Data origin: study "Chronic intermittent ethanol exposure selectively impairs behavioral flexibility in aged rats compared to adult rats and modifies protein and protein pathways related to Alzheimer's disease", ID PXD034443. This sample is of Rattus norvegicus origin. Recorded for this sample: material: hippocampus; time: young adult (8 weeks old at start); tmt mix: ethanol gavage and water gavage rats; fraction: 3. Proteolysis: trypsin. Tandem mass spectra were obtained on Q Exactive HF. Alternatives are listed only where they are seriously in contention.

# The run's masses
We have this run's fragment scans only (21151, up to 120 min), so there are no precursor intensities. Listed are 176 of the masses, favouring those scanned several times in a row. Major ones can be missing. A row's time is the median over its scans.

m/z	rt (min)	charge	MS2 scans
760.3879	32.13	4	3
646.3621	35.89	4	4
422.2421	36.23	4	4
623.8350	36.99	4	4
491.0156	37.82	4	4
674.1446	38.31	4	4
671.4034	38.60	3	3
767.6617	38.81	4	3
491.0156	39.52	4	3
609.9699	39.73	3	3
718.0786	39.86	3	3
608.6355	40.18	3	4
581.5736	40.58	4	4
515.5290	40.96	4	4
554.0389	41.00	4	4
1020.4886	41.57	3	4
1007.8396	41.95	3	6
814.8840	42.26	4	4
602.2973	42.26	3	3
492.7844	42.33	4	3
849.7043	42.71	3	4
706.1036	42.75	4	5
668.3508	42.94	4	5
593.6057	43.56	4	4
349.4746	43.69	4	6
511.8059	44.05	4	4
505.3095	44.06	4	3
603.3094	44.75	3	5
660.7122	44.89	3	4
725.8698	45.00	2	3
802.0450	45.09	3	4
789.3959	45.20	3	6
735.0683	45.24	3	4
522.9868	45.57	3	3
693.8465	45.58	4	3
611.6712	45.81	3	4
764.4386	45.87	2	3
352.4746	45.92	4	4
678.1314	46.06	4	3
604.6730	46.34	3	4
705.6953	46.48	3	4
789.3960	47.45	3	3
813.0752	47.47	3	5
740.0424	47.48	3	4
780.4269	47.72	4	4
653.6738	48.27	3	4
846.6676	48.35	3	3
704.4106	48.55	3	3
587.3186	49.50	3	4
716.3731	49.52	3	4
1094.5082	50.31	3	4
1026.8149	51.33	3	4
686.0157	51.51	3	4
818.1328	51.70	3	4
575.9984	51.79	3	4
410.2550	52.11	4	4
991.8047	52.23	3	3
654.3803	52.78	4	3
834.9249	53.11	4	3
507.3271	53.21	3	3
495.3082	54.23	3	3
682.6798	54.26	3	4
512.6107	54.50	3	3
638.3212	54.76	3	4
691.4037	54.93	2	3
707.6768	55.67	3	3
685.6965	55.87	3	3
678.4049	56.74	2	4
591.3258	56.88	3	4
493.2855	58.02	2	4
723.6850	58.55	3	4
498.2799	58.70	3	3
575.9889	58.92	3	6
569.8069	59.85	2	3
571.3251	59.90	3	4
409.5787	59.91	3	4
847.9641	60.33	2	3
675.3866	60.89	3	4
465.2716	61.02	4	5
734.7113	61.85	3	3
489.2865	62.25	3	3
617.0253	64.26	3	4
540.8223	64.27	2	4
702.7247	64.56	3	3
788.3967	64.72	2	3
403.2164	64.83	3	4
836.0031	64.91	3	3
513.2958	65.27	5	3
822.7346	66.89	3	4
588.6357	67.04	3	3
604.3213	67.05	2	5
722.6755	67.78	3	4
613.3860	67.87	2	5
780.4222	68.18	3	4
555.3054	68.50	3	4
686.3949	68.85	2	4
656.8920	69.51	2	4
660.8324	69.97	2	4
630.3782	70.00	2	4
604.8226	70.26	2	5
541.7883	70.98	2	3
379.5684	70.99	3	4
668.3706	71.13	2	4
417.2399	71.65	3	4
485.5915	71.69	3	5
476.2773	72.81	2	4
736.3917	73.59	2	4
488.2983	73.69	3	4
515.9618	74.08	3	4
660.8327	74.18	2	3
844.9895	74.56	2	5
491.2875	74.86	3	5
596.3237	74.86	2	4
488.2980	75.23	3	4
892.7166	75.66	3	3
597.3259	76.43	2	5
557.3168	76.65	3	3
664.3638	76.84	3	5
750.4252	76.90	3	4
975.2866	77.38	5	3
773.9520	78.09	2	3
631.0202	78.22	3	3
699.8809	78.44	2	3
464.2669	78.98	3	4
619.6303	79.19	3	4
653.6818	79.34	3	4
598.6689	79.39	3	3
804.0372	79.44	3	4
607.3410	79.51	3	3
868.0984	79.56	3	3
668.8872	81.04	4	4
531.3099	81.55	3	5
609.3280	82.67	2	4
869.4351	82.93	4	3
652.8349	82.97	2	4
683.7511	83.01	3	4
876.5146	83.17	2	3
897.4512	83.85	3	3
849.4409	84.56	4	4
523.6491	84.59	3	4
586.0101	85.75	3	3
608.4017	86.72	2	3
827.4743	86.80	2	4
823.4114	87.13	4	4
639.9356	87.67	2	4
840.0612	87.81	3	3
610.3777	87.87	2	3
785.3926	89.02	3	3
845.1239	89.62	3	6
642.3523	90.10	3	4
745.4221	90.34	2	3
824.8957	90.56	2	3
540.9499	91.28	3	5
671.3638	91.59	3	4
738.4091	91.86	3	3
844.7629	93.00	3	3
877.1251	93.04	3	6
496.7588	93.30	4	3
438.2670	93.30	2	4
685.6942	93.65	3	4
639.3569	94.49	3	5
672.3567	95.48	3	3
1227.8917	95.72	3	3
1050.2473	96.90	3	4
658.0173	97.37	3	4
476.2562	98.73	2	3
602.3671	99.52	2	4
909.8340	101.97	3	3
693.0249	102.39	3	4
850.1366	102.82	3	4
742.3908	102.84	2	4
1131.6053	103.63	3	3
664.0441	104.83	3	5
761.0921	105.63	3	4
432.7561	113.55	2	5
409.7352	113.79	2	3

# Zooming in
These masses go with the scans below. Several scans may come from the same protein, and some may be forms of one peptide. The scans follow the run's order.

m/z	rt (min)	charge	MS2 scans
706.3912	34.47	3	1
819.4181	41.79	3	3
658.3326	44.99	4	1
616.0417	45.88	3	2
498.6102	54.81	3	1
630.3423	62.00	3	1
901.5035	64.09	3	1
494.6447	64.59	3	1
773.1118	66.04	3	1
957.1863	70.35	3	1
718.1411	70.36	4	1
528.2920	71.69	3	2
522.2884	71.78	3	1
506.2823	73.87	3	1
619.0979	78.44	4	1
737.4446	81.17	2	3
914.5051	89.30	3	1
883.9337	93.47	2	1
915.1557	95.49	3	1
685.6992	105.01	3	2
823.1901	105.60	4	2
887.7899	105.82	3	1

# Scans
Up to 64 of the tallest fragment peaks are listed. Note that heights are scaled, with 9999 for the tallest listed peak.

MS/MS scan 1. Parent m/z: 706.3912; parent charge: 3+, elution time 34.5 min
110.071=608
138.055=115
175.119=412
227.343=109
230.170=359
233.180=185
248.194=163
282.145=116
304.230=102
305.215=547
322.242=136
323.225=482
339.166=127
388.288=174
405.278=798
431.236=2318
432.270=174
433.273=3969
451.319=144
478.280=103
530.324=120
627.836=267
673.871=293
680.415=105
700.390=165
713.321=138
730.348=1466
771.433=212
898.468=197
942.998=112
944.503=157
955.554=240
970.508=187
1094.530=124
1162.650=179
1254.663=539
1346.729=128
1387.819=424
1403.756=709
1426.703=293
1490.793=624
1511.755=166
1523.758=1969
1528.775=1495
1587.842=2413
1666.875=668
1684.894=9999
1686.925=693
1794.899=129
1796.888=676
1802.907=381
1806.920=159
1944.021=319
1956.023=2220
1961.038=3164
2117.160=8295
Peak identities: 175.12 is y1, 282.15 is int PPS, 305.22 is cleaved tag, 339.17 is int PPSG, 405.28 is a1, 431.24 is y4, 433.27 is b1, 530.32 is b2, 673.87 is y10++, 700.39 is precursor-H2O+++, 713.32 is y7-NH3, 730.35 is y7, 771.43 is b5, 1162.65 is y8, 1346.73 is y10, 1387.82 is b8, 1403.76 is y11, 1490.79 is y12, 1587.84 is y13, 1666.88 is y14-H2O, 1684.89 is y14, 1686.93 is b11, 2117.16 is precursor
Candidate: [+304.2071]-QPPSGPSK[+304.2071]PSDGQAR (prob. 99%)

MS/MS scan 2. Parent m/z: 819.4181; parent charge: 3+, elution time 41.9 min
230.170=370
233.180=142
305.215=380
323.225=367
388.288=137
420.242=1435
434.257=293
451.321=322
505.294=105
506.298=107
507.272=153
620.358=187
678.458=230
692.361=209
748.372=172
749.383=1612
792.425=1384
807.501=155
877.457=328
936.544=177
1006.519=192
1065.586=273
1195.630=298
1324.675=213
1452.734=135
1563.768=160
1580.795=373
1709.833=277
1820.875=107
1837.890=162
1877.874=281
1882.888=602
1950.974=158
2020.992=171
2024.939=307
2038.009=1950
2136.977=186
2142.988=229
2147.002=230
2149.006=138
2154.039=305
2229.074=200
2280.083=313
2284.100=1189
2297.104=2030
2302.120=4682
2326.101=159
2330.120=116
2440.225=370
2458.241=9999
Peak identities: 305.22 is cleaved tag, 420.24 is b1, 451.32 is y1, 507.27 is b2, 620.36 is b3, 678.46 is y3, 807.50 is y4, 877.46 is b5, 936.54 is y5, 1065.59 is y6
Candidate: [+304.2071]-N[+0.9840]SLQEQQEEEEEARK[+304.2071] (prob. 60%); or [+304.2071]-NSLQEQQ[+0.9840]EEEEEARK[+304.2071] (prob. 10%); or none of these (prob. 30%)
Too few site-determining ions to place the modification firmly.

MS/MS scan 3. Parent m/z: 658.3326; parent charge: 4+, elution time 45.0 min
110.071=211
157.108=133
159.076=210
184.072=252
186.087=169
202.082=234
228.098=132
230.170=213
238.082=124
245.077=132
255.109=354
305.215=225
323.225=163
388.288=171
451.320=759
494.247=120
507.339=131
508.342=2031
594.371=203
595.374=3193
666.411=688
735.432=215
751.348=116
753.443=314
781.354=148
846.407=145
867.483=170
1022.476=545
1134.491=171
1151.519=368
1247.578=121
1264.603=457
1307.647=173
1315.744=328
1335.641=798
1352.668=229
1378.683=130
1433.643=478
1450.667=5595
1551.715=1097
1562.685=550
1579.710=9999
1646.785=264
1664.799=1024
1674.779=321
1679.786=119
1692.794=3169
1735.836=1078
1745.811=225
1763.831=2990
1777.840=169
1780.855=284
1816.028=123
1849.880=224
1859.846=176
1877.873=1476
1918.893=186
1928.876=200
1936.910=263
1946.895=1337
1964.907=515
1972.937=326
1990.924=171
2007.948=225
Peak identities: 110.07 is Imm-H, 159.08 is int SA, 184.07 is int NS-H2O, 186.09 is int AN, 202.08 is int NS, 245.08 is int DE, 305.22 is cleaved tag, 451.32 is y1, 494.25 is b4, 508.34 is y2, 595.37 is y3, 666.41 is y4, 735.43 is y5-H2O, 751.35 is b6, 753.44 is y5, 781.35 is b13-H2O++, 867.48 is y6, 1022.48 is b8, 1134.49 is b9-NH3, 1151.52 is b9, 1247.58 is b10-NH3, 1264.60 is b10, 1307.65 is a11, 1335.64 is b11, 1433.64 is b12-NH3, 1450.67 is b12, 1551.72 is a13, 1562.69 is b13-NH3, 1579.71 is b13, 1664.80 is a14, 1674.78 is b14-H2O, 1692.79 is b14, 1735.84 is a15, 1745.81 is b15-H2O, 1763.83 is b15, 1849.88 is a16, 1877.87 is b16, 1936.91 is a17, 1946.90 is b17-H2O, 1964.91 is b17
Candidate: RHAEQERDELADEIANSASGK[+304.2071] (prob. 99%)

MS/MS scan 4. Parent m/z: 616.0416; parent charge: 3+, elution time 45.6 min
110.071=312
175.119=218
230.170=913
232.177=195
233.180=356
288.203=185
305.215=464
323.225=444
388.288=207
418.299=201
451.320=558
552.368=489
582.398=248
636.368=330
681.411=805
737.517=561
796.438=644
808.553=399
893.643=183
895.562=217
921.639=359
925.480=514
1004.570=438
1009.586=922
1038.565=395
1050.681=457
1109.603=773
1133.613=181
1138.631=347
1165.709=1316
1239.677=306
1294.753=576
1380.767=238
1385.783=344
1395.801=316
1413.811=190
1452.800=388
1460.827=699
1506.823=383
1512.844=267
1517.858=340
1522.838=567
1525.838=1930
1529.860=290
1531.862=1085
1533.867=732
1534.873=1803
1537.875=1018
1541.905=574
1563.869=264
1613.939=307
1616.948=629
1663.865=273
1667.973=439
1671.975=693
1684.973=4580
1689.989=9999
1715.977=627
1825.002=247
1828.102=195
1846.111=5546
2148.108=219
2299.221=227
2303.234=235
Peak identities: 305.22 is cleaved tag, 451.32 is y1, 552.37 is y2, 681.41 is y3, 737.52 is b1, 796.44 is y4, 808.55 is b2, 893.64 is a3, 921.64 is b3, 925.48 is y5, 1038.57 is y6, 1050.68 is b4, 1109.60 is y7, 1165.71 is b5, 1294.75 is b6, 1395.80 is b7, 1846.11 is precursor
Candidate: [+304.2071]-K[+304.2071]ALEDETK[+304.2071] (prob. 99%)

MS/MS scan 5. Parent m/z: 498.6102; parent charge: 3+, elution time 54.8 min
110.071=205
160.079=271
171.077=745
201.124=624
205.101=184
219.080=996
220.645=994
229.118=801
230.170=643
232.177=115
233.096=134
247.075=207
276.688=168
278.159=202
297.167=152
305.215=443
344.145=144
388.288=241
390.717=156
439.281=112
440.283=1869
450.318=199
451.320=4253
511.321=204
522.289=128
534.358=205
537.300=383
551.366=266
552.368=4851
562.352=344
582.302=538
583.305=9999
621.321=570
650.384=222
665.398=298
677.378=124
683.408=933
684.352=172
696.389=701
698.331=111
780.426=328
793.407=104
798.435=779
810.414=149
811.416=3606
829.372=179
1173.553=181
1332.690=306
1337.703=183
Peak identities: 201.12 is int DI-CO, 205.10 is int MT-CO, 219.08 is int DM-CO, 229.12 is int DI, 233.10 is int MT, 247.08 is int DM, 276.69 is y2++, 305.22 is cleaved tag, 344.15 is int DID, 390.72 is y4-H2O++, 440.28 is a1, 451.32 is y1, 534.36 is y2-H2O, 552.37 is y2, 583.31 is b2, 665.40 is y3-H2O, 683.41 is y3, 696.39 is b3, 780.43 is y4-H2O, 793.41 is b4-H2O, 798.44 is y4, 811.42 is b4
Candidate: [+304.2071]-YDIDMTK[+304.2071] (prob. 99%)

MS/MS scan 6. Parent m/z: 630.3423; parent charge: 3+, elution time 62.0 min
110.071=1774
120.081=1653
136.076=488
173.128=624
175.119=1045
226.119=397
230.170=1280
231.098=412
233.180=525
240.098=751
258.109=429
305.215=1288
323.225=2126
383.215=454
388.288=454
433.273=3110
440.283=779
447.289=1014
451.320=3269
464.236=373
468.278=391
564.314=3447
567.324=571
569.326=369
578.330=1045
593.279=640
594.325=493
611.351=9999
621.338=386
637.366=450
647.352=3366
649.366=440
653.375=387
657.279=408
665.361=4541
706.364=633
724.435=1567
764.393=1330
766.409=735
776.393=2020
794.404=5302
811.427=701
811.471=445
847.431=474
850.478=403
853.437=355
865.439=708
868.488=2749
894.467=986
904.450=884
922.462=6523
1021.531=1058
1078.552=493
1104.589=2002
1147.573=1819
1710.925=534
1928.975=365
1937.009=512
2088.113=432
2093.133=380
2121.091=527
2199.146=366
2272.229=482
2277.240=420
Peak identities: 231.10 is int TE, 240.10 is int EQ-H2O, 258.11 is int EQ, 305.22 is cleaved tag, 433.27 is b1, 451.32 is y1, 564.31 is b2, 594.33 is y2-NH3, 611.35 is y2, 637.37 is a3, 647.35 is b3-H2O, 665.36 is b3, 724.44 is y3, 766.41 is a4, 776.39 is b4-H2O, 794.40 is b4, 811.47 is y4, 850.48 is y5-H2O, 868.49 is y5, 894.47 is a5, 904.45 is b5-H2O, 922.46 is b5, 1021.53 is b6, 1078.55 is b7, 1147.57 is b8-H2O
Candidate: [+304.2071]-QMTEQVGSIC[+57.0215]K[+304.2071] (prob. 99%)

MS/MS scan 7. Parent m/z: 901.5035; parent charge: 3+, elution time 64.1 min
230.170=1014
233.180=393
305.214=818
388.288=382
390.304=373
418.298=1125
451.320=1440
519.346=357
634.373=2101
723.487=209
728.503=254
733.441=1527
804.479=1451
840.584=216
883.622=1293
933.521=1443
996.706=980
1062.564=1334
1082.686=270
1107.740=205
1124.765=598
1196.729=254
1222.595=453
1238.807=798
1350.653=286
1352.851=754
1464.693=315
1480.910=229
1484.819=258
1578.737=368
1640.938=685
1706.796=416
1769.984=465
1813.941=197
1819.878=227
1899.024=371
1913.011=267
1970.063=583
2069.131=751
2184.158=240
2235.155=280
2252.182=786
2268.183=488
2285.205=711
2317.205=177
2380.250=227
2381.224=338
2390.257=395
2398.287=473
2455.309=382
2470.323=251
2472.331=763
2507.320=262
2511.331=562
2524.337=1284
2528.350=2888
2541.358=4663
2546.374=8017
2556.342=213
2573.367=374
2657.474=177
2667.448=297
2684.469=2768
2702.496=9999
Peak identities: 305.21 is cleaved tag, 390.30 is a1, 418.30 is b1, 451.32 is y1, 519.35 is b2, 634.37 is b3, 733.44 is b4, 804.48 is b5, 883.62 is y2, 933.52 is b6, 996.71 is y3, 1062.56 is b7, 1107.74 is y4-NH3, 1124.77 is y4, 1222.60 is b8, 1238.81 is y5, 1350.65 is b9, 1352.85 is y6, 1464.69 is b10, 1480.91 is y7, 1578.74 is b11, 1640.94 is y8, 1706.80 is b12, 1769.98 is y9, 1819.88 is b13, 1899.02 is y10, 1970.06 is y11, 2069.13 is y12, 2184.16 is y13, 2235.16 is b14-NH3, 2252.18 is b14, 2268.18 is y14-NH3, 2285.21 is y14, 2702.50 is precursor
Candidate: [+304.2071]-LTDVAEEC[+57.0215]QNNQLK[+304.2071]K[+304.2071] (prob. 99%)

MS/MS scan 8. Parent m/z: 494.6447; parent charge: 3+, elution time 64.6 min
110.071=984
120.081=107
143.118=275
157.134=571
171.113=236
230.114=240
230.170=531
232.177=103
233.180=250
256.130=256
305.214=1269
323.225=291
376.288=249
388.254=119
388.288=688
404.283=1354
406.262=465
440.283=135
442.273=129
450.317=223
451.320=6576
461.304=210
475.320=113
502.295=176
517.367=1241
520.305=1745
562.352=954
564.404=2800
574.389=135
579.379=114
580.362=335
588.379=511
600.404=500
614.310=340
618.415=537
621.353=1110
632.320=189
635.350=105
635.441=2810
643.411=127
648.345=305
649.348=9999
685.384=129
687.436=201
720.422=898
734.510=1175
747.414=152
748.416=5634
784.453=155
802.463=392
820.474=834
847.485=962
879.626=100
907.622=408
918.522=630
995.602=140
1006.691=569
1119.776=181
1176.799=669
Peak identities: 143.12 is int VA-CO, 171.11 is int VA, 305.21 is cleaved tag, 406.26 is b1, 451.32 is y1, 502.30 is b2-H2O, 520.31 is b2, 564.40 is y2, 618.42 is y3-NH3, 621.35 is a3, 632.32 is b3-NH3, 635.44 is y3, 649.35 is b3, 720.42 is a4, 734.51 is y4, 748.42 is b4, 847.49 is b5, 918.52 is b6
Candidate: [+304.2071]-TNEVVAIK[+304.2071] (prob. 99%)

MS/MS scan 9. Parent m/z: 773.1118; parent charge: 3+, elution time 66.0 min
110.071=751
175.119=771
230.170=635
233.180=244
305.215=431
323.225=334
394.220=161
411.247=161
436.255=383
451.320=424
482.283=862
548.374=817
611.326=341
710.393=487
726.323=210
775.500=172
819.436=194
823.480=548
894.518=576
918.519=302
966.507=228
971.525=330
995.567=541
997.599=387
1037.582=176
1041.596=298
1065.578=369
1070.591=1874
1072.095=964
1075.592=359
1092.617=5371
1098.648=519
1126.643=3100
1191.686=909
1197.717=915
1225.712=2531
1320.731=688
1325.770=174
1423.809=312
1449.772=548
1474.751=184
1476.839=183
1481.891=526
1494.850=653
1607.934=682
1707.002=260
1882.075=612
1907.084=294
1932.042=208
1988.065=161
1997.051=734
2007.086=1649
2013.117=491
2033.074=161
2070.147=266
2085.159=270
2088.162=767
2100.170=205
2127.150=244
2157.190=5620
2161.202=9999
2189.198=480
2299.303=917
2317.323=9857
Peak identities: 110.07 is Imm-H, 175.12 is y1, 305.22 is cleaved tag, 394.22 is y3-NH3, 411.25 is y3, 436.26 is b1, 482.28 is y4, 611.33 is y5, 710.39 is y6, 823.48 is y7, 894.52 is y8, 918.52 is b11++, 995.57 is y9, 997.60 is b3, 1075.59 is y10-NH3, 1092.62 is y10, 1098.65 is a4, 1126.64 is b4, 1191.69 is y11, 1197.72 is a5, 1225.71 is b5, 1320.73 is y12, 1423.81 is b7, 1449.77 is y13, 1476.84 is b8-H2O, 1494.85 is b8, 1607.93 is b9, 1707.00 is b10, 1882.08 is y14, 1907.08 is b12, 2317.32 is precursor
Candidate: [+304.2071]-MK[+304.2071]EEVPTALVEAHVR (prob. 99%)

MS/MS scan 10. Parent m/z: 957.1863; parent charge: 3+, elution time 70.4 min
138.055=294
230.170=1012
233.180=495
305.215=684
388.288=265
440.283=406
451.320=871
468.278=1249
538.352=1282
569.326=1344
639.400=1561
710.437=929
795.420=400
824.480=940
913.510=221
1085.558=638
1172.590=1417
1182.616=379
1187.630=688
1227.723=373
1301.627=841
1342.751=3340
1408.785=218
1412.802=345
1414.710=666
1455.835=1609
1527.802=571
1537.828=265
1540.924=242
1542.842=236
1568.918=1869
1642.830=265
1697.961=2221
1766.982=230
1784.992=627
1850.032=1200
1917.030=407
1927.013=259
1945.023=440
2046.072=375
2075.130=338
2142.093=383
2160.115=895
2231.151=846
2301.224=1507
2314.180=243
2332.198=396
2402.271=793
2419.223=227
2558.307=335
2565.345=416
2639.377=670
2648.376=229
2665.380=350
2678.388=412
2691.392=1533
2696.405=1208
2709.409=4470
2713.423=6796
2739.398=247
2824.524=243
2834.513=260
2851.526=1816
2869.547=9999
Peak identities: 305.22 is cleaved tag, 440.28 is a1, 451.32 is y1, 468.28 is b1, 538.35 is y2, 569.33 is b2, 639.40 is y3, 710.44 is y4, 795.42 is b4, 824.48 is y5, 1085.56 is y7, 1172.59 is y8, 1227.72 is b5, 1301.63 is y9, 1342.75 is b6, 1414.71 is y10, 1455.84 is b7, 1527.80 is y11, 1540.92 is a8, 1568.92 is b8, 1642.83 is y12, 1697.96 is b9, 1766.98 is b10-H2O, 1784.99 is b10, 1917.03 is a11, 1927.01 is b11-H2O, 1945.02 is b11, 2046.07 is b12, 2075.13 is y13, 2142.09 is b13-H2O, 2160.12 is b13, 2231.15 is b14, 2301.22 is y15, 2314.18 is b15-H2O, 2332.20 is b15, 2402.27 is y16, 2419.22 is b16, 2869.55 is precursor
Candidate: [+304.2071]-YTPEK[+304.2071]DILESC[+57.0215]TNATSK[+304.2071] (prob. 99%)

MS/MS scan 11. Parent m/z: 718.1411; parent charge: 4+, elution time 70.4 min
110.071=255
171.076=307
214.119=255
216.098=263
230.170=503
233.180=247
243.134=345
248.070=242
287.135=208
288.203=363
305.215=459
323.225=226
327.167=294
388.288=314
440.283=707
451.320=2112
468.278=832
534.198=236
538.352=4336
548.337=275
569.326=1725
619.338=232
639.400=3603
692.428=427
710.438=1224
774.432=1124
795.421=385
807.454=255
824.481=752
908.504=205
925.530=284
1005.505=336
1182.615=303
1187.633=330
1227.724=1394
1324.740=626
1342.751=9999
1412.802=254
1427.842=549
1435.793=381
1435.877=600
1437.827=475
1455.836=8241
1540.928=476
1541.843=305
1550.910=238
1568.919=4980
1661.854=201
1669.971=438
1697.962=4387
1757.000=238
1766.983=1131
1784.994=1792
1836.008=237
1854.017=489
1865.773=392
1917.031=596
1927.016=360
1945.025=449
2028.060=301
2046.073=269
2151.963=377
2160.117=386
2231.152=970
The same neutral mass as scan 10, at another charge and at about the same time. Recurring here: that scan's b12, b13, b14, y1, y2, y3, y4 and y5.
Peak identities: 216.10 is int TN, 243.13 is int LE, 248.07 is int SC[+57.0215], 287.14 is int TNA, 305.22 is cleaved tag, 440.28 is a1, 451.32 is y1, 468.28 is b1, 538.35 is y2, 548.34 is int K[+304.2071]D, 569.33 is b2, 639.40 is y3, 692.43 is y4-H2O, 710.44 is y4, 774.43 is int PEK[+304.2071]D, 795.42 is b4, 807.45 is y5-NH3, 824.48 is y5, 908.50 is y6-NH3, 925.53 is y6, 1227.72 is b5, 1324.74 is b6-H2O, 1342.75 is b6, 1427.84 is a7, 1437.83 is b7-H2O, 1455.84 is b7, 1540.93 is a8, 1550.91 is b8-H2O, 1568.92 is b8, 1669.97 is a9, 1697.96 is b9, 1757.00 is a10, 1766.98 is b10-H2O, 1784.99 is b10, 1917.03 is a11, 1927.02 is b11-H2O, 1945.03 is b11, 2028.06 is b12-H2O, 2046.07 is b12, 2160.12 is b13, 2231.15 is b14
Candidate: [+304.2071]-YTPEK[+304.2071]DILESC[+57.0215]TNATSK[+304.2071] (prob. 99%)

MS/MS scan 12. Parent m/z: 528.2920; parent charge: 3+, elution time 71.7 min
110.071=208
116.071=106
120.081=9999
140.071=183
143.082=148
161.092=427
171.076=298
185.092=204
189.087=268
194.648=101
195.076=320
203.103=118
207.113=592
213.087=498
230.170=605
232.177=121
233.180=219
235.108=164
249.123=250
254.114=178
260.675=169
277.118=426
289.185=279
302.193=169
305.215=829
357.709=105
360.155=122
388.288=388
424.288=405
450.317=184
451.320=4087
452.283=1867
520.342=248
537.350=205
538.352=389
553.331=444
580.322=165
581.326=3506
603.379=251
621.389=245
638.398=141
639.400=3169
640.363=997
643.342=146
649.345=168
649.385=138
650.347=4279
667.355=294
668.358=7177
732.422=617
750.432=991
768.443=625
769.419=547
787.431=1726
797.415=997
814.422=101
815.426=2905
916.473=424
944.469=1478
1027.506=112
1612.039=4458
Peak identities: 120.08 is Imm-F, 161.09 is int TS-CO, 171.08 is int TS-H2O, 189.09 is int TS, 207.11 is int SF-CO, 235.11 is int SF, 249.12 is int FE-CO, 260.68 is y2-H2O++, 277.12 is int FE, 305.22 is cleaved tag, 424.29 is a1, 451.32 is y1, 452.28 is b1, 520.34 is y2-H2O, 538.35 is y2, 553.33 is a2, 581.33 is b2, 621.39 is y3-H2O, 639.40 is y3, 640.36 is a3, 650.35 is b3-H2O, 668.36 is b3, 750.43 is y4-H2O, 768.44 is y4, 787.43 is a4, 797.42 is b4-H2O, 815.43 is b4, 916.47 is a5, 944.47 is b5, 1027.51 is b6-H2O
Candidate: [+304.2071]-FESFETSK[+304.2071] (prob. 99%)

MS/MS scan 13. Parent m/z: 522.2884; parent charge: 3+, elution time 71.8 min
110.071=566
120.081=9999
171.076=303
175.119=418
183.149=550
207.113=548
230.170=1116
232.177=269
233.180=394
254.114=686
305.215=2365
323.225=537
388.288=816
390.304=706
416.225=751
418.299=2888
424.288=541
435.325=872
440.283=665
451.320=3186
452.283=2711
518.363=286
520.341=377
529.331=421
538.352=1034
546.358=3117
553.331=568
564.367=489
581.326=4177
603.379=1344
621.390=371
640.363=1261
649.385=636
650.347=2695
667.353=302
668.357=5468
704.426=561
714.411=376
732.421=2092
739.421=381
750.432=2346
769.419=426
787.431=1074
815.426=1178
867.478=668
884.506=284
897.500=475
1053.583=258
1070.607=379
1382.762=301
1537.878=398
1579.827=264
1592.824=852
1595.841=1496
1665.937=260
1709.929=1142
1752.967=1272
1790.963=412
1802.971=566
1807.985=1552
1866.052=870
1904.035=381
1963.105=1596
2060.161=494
Against scan 12, this peptide measures about 18.01 Da lighter. Recurring here: that scan's b1, b2, b3, b4, y1 and y2. Shifted by that mass: that scan's y3 to 621.39, y4 to 750.43.
Peak identities: 120.08 is Imm-F, 171.08 is int T[-18.0106]S, 305.22 is cleaved tag, 424.29 is a1, 451.32 is y1, 452.28 is b1, 520.34 is y2-H2O, 538.35 is y2, 553.33 is a2, 581.33 is b2, 603.38 is y3-H2O, 621.39 is y3, 640.36 is a3, 650.35 is b3-H2O, 668.36 is b3, 732.42 is y4-H2O, 750.43 is y4, 787.43 is a4, 815.43 is b4, 897.50 is y5
Candidate: [+304.2071]-FESFET[-18.0106]SK[+304.2071] (prob. 85%); or none of these (prob. 15%)

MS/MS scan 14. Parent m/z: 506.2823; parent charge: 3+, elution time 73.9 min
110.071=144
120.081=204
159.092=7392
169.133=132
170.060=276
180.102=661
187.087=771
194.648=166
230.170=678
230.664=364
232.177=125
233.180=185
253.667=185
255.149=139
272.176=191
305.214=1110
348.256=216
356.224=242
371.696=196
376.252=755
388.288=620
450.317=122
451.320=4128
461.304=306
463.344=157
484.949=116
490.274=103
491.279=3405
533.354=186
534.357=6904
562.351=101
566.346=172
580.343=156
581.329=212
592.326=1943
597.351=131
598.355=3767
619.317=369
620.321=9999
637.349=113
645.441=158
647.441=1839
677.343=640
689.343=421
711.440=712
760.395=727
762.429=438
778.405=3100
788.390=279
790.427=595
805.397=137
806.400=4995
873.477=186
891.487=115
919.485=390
Peak identities: 159.09 is Imm-W, 305.21 is cleaved tag, 348.26 is a1, 356.22 is y3++, 376.25 is b1, 451.32 is y1, 484.95 is precursor-CH4SO+++, 491.28 is b2, 534.36 is y2-CH4SO, 580.34 is y2-H2O, 581.33 is y2-NH3, 592.33 is a3, 598.36 is y2, 620.32 is b3, 647.44 is y3-CH4SO, 711.44 is y3, 778.41 is a4, 788.39 is b4-H2O, 806.40 is b4, 891.49 is a5, 919.49 is b5
Candidate: [+304.2071]-ADEWLM[+15.9949]K[+304.2071] (prob. 99%)

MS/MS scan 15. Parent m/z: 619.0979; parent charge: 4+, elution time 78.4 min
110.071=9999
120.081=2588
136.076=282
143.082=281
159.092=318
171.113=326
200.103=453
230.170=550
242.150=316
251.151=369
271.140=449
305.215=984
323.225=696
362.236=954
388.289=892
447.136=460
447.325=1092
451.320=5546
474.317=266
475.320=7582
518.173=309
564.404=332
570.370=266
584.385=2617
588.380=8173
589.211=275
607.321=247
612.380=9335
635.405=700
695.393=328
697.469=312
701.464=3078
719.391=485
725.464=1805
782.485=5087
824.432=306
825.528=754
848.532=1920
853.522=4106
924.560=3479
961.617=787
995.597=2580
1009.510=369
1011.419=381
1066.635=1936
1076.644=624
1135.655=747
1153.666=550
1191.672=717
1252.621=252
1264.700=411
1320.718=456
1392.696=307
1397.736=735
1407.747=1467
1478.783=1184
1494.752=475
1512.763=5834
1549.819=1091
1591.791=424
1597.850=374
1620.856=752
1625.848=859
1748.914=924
Peak identities: 110.07 is Imm-H, 120.08 is Imm-F, 143.08 is int AA, 171.11 is int LG, 200.10 is int GAA, 242.15 is int LGA, 251.15 is int LH, 271.14 is int GAAA, 305.22 is cleaved tag, 362.24 is b1, 447.14 is int SEDD, 447.33 is a2, 451.32 is y1, 475.32 is b2, 570.37 is y2-H2O, 584.39 is a3, 588.38 is y2, 612.38 is b3, 697.47 is a4, 701.46 is y3, 725.46 is b4, 782.49 is b5, 825.53 is a6, 848.53 is y4, 853.52 is b6, 924.56 is b7, 961.62 is y5, 995.60 is b8, 1066.64 is b9, 1076.64 is y6, 1135.66 is b10-H2O, 1153.67 is b10, 1191.67 is y7, 1264.70 is b11-H2O, 1320.72 is y8, 1397.74 is b12, 1407.75 is y9, 1478.78 is y10, 1494.75 is b13-H2O, 1512.76 is b13, 1549.82 is y11, 1597.85 is a14, 1620.86 is y12, 1625.85 is b14, 1748.91 is y14
Candidate: [+304.2071]-GLHLGAAAASEDDLFLHK[+304.2071] (prob. 99%)

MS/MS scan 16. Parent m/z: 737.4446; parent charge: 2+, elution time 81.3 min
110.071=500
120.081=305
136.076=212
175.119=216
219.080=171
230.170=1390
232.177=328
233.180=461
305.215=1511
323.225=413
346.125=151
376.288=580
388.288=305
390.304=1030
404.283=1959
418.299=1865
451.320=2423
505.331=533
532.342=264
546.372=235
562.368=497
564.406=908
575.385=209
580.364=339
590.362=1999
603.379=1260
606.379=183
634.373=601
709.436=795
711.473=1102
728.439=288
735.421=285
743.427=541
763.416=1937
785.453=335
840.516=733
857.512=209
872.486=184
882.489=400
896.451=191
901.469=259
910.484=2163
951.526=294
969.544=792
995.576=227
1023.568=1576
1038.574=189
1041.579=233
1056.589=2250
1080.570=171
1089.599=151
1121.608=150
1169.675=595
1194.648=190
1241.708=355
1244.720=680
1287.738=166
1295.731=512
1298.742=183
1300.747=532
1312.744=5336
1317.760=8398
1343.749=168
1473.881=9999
Peak identities: 120.08 is Imm-F, 305.22 is cleaved tag, 346.13 is int SEE, 390.30 is a1, 418.30 is b1, 451.32 is y1, 505.33 is b2, 564.41 is y2, 606.38 is a3, 634.37 is b3, 711.47 is y3, 728.44 is precursor-H2O++, 735.42 is a4, 763.42 is b4, 840.52 is y4, 882.49 is a5, 910.48 is b5, 995.58 is a6, 1023.57 is b6, 1038.57 is y6-H2O, 1056.59 is y6, 1473.88 is precursor
Candidate: [+304.2071]-ISEEFLK[+304.2071] (prob. 99%)

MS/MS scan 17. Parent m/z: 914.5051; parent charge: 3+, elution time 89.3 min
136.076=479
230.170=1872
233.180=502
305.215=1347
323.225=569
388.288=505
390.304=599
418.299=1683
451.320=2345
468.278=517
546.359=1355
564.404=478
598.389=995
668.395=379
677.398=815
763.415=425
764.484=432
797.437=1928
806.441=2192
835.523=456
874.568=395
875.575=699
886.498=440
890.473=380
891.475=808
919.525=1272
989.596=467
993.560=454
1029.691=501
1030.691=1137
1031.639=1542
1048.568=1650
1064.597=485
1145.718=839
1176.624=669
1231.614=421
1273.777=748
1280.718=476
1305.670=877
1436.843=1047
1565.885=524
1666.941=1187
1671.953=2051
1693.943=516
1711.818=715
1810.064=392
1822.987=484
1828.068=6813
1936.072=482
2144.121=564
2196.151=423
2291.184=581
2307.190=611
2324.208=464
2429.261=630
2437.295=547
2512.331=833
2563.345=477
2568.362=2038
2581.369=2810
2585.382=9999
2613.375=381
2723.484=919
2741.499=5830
Peak identities: 136.08 is Imm-Y, 305.22 is cleaved tag, 390.30 is a1, 418.30 is b1, 451.32 is y1, 546.36 is b2, 598.39 is y2, 677.40 is b3, 806.44 is b4, 919.53 is b5, 1030.69 is y3, 1048.57 is b6, 1145.72 is y4, 1176.62 is b7, 1273.78 is y5, 1305.67 is b8, 1436.84 is y6, 1565.89 is y7, 1693.94 is y8, 1711.82 is b11, 1822.99 is y9, 1936.07 is y10, 2144.12 is b12, 2196.15 is y12, 2291.18 is b13, 2307.19 is y13-NH3, 2324.21 is y13, 2741.50 is precursor
Candidate: [+304.2071]-LQMELEQEYQDK[+304.2071]FK[+304.2071] (prob. 99%)
Likely co-fragmented peptide: [+304.2071]-YSLEPVAAELK[+304.2071] (2+), giving 564.40 is y2, 668.40 is b3, 764.48 is y4, 797.44 is b4, 835.52 is y5, 993.56 is b6, 1031.64 is y7, 1064.60 is b7

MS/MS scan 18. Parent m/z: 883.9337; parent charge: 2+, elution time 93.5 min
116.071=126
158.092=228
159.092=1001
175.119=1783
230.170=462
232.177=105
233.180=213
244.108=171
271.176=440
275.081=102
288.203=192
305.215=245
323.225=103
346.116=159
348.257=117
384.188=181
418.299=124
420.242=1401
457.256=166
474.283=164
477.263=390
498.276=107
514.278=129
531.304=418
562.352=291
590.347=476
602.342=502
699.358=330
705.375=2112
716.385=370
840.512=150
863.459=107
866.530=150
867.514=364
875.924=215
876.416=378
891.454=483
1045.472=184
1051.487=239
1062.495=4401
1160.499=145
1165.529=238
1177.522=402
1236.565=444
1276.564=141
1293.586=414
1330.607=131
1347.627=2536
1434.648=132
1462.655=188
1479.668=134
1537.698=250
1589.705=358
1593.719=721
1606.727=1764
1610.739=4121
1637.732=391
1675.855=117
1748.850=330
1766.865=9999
Peak identities: 158.09 is y1-NH3, 159.09 is Imm-W, 175.12 is y1, 244.11 is int GW, 271.18 is y2-NH3, 275.08 is int C[+57.0215]N, 288.20 is y2, 305.22 is cleaved tag, 346.12 is int C[+57.0215]NA, 420.24 is b1, 457.26 is y3-NH3, 474.28 is y3, 477.26 is b2, 514.28 is y4-NH3, 531.30 is y4, 562.35 is a3, 590.35 is b3, 602.34 is y5, 699.36 is y6-NH3, 705.38 is b4, 716.39 is y6, 863.46 is a5, 876.42 is y7, 891.45 is b5, 1045.47 is y8-NH3, 1051.49 is b6, 1062.50 is y8, 1160.50 is y9-NH3, 1165.53 is b7, 1177.52 is y9, 1236.57 is b8, 1276.56 is b9-NH3, 1293.59 is b9, 1330.61 is y11-NH3, 1347.63 is y11, 1479.67 is b10, 1766.87 is precursor
Candidate: [+304.2071]-DGLDWC[+57.0215]NAGWLR (prob. 99%)

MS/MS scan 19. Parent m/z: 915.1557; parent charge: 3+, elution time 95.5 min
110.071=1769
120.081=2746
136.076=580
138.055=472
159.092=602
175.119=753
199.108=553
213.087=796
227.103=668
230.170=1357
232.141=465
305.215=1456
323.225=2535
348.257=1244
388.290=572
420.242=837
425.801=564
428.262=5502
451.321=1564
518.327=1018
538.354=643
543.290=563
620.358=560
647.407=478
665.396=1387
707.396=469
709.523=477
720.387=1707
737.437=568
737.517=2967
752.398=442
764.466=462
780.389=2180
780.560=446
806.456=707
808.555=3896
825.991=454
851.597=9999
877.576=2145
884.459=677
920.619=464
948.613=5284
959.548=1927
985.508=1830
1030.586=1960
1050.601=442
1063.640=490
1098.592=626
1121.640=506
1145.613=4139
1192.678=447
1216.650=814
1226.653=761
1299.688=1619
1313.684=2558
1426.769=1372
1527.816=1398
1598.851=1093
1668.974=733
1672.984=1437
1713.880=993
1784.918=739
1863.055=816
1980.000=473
Peak identities: 175.12 is y1, 213.09 is int DP, 232.14 is y2, 305.22 is cleaved tag, 428.26 is y4, 543.29 is y5, 709.52 is a1, 737.52 is b1, 780.56 is a2, 808.56 is b2, 884.46 is y8, 959.55 is b3, 985.51 is y9, 1030.59 is b4, 1098.59 is y10, 1145.61 is b5, 1216.65 is b6, 1226.65 is y11, 1299.69 is b7-H2O, 1313.68 is y12, 1426.77 is y13, 1527.82 is y14, 1598.85 is y15, 1713.88 is y16, 1784.92 is y17
Candidate: [+304.2071]-K[+304.2071]AC[+47.9847]ADATLSQITNNIDPVGR (prob. 90%)

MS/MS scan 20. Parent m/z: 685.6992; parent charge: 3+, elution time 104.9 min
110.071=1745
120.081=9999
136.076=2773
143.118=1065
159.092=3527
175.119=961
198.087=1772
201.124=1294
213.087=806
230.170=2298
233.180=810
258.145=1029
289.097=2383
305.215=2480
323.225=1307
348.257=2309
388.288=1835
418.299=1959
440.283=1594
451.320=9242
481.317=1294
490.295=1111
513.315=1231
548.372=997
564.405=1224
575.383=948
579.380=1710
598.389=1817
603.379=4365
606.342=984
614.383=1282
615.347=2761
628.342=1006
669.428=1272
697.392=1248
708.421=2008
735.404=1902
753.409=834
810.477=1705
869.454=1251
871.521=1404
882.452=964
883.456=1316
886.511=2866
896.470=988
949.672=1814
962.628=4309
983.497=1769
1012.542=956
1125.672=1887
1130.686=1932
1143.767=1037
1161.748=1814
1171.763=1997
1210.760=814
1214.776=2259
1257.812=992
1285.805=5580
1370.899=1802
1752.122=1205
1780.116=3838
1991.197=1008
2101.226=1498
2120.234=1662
Peak identities: -
Candidate: no peptide assigned

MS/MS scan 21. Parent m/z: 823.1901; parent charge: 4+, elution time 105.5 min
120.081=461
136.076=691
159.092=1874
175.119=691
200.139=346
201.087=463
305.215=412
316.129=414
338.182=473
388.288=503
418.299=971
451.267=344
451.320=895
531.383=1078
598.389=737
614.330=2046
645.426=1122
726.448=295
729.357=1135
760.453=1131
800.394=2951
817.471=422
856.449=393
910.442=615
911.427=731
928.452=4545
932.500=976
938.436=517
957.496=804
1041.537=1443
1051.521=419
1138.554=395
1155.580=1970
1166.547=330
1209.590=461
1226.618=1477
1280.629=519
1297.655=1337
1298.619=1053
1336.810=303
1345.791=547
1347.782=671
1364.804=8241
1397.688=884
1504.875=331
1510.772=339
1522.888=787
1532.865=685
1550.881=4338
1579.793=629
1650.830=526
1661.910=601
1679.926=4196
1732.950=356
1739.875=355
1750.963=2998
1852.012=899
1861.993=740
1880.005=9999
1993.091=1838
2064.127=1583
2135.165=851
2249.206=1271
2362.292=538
Peak identities: 136.08 is Imm-Y, 159.09 is Imm-W, 175.12 is y1, 201.09 is int EA, 305.22 is cleaved tag, 316.13 is int WE, 338.18 is y2, 418.30 is b1, 451.27 is y3, 531.38 is b2, 614.33 is y4, 645.43 is b3, 729.36 is y5, 760.45 is b4, 800.39 is y6, 817.47 is b5, 910.44 is y7-H2O, 911.43 is y7-NH3, 928.45 is y7, 932.50 is b6, 1041.54 is y8, 1138.55 is y9-NH3, 1155.58 is y9, 1209.59 is y10-NH3, 1226.62 is y10, 1280.63 is y11-NH3, 1297.66 is y11, 1336.81 is a7, 1347.78 is b7-NH3, 1364.80 is b7, 1522.89 is a8, 1532.87 is b8-H2O, 1550.88 is b8, 1661.91 is b9-H2O, 1679.93 is b9, 1732.95 is b10-H2O, 1739.88 is y15, 1750.96 is b10, 1852.01 is a11, 1861.99 is b11-H2O, 1880.01 is b11, 1993.09 is b12, 2064.13 is b13, 2135.17 is b14, 2249.21 is b15, 2362.29 is b16
Candidate: [+304.2071]-LLNN[+0.9840]GDK[+304.2071]WEAEIAANIQADYLYR (prob. 98%)

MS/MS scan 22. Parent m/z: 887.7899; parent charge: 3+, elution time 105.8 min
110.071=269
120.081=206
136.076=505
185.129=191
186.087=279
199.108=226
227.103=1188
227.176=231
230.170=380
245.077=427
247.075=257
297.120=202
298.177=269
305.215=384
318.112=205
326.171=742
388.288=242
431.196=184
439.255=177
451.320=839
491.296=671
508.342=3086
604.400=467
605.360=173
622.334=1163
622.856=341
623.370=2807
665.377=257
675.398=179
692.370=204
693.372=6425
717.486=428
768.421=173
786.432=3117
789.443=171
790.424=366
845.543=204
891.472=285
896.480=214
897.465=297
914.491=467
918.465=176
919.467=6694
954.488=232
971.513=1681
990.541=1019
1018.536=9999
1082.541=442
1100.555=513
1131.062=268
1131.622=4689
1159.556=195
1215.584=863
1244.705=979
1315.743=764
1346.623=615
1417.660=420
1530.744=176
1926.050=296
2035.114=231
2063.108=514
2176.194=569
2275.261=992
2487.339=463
Peak identities: 136.08 is Imm-Y, 185.13 is int LA, 186.09 is int GQ, 199.11 is int PE-CO, 227.10 is int PE, 227.18 is int IL, 245.08 is int DE, 247.08 is int MD, 305.22 is cleaved tag, 318.11 is int AMD, 326.17 is int PEV, 431.20 is int LAMD, 439.26 is int PEVI, 451.32 is y1, 491.30 is b1, 508.34 is y2, 605.36 is y3-H2O, 622.33 is b2, 623.37 is y3, 665.38 is a3, 693.37 is b3, 768.42 is y4-H2O, 786.43 is y4, 790.42 is b4, 891.47 is a5, 896.48 is y5-H2O, 897.47 is y5-NH3, 914.49 is y5, 919.47 is b5, 954.49 is y6-NH3, 971.51 is y6, 990.54 is a6, 1018.54 is b6, 1082.54 is y7-H2O, 1100.56 is y7, 1131.62 is b7, 1215.58 is y8, 1244.71 is b8, 1315.74 is b9, 1346.62 is y9, 1417.66 is y10, 1530.74 is y11
Candidate: [+304.2071]-WMAPEVILAMDEGQYDGK[+304.2071] (prob. 99%)

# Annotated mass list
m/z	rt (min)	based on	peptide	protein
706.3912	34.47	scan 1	[+304.2071]-QPPSGPSK[+304.2071]PSDGQAR	Lmod1
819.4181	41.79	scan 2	[+304.2071]-N[+0.9840]SLQEQQEEEEEARK[+304.2071] (uncertain)	Myh10, if the peptide is right
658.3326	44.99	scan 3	RHAEQERDELADEIANSASGK[+304.2071]	Myh10
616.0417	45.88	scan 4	[+304.2071]-K[+304.2071]ALEDETK[+304.2071]	Myh10
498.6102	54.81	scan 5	[+304.2071]-YDIDMTK[+304.2071]	Ndufs8
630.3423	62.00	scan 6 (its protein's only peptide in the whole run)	[+304.2071]-QMTEQVGSIC[+57.0215]K[+304.2071]	Nup85 (rests on one peptide)
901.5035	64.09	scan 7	[+304.2071]-LTDVAEEC[+57.0215]QNNQLK[+304.2071]K[+304.2071]	Plcb1
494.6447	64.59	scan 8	[+304.2071]-TNEVVAIK[+304.2071]	Taok1 (or a close relative)
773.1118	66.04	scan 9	[+304.2071]-MK[+304.2071]EEVPTALVEAHVR	Smarcc2
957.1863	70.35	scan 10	[+304.2071]-YTPEK[+304.2071]DILESC[+57.0215]TNATSK[+304.2071]	Slc7a2
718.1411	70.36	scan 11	[+304.2071]-YTPEK[+304.2071]DILESC[+57.0215]TNATSK[+304.2071]	Slc7a2
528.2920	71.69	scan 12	[+304.2071]-FESFETSK[+304.2071]	Plcb1
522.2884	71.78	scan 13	[+304.2071]-FESFET[-18.0106]SK[+304.2071]	Plcb1
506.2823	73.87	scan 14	[+304.2071]-ADEWLM[+15.9949]K[+304.2071]	Myh10 (or a close relative)
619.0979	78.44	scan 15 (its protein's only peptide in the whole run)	[+304.2071]-GLHLGAAAASEDDLFLHK[+304.2071]	Bhlhe22 (rests on one peptide)
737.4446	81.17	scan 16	[+304.2071]-ISEEFLK[+304.2071]	Slc7a2
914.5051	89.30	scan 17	[+304.2071]-LQMELEQEYQDK[+304.2071]FK[+304.2071]	Plcb1
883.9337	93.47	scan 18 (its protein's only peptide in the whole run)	[+304.2071]-DGLDWC[+57.0215]NAGWLR	Hapln4 (rests on one peptide)
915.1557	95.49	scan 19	[+304.2071]-K[+304.2071]AC[+47.9847]ADATLSQITNNIDPVGR	Gnb1
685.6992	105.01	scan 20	unknown	-
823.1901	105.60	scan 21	[+304.2071]-LLNN[+0.9840]GDK[+304.2071]WEAEIAANIQADYLYR	Ndufs8
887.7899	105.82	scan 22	[+304.2071]-WMAPEVILAMDEGQYDGK[+304.2071]	Taok1 (or a close relative)

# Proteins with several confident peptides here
- Scans 3, 4 and 14: 3 peptides of Myosin-10 (Myh10, Q9JLT0). These scans cover residues 588-594, 1181-1188 and 1704-1724 of its 1976 residues. 1 of the peptides could also come from a close relative. Scan 2 may belong here too.
- Scans 5 and 21: 2 peptides of NADH dehydrogenase [ubiquinone] iron-sulfur protein 8, mitochondrial (Ndufs8, A0A8I6AL00). These scans cover residues 172-178 and 217-239 of its 239 residues.
- Scans 7, 12, 13 and 17: 3 peptides of 1-phosphatidylinositol 4,5-bisphosphate phosphodiesterase beta-1 (Plcb1, P10687). These scans cover residues 552-559, 1042-1056 and 1142-1155 of its 1216 residues.
- Scans 8 and 22: 2 peptides of Serine/threonine-protein kinase TAO1 (Taok1, O88664). These scans cover residues 50-57 and 188-205 of its 1001 residues. Each could also come from a close relative.
- Scans 10, 11 and 16: 2 peptides of Cationic amino acid transporter 2 (Slc7a2, B5D5N9). These scans cover residues 220-226 and 444-460 of its 657 residues.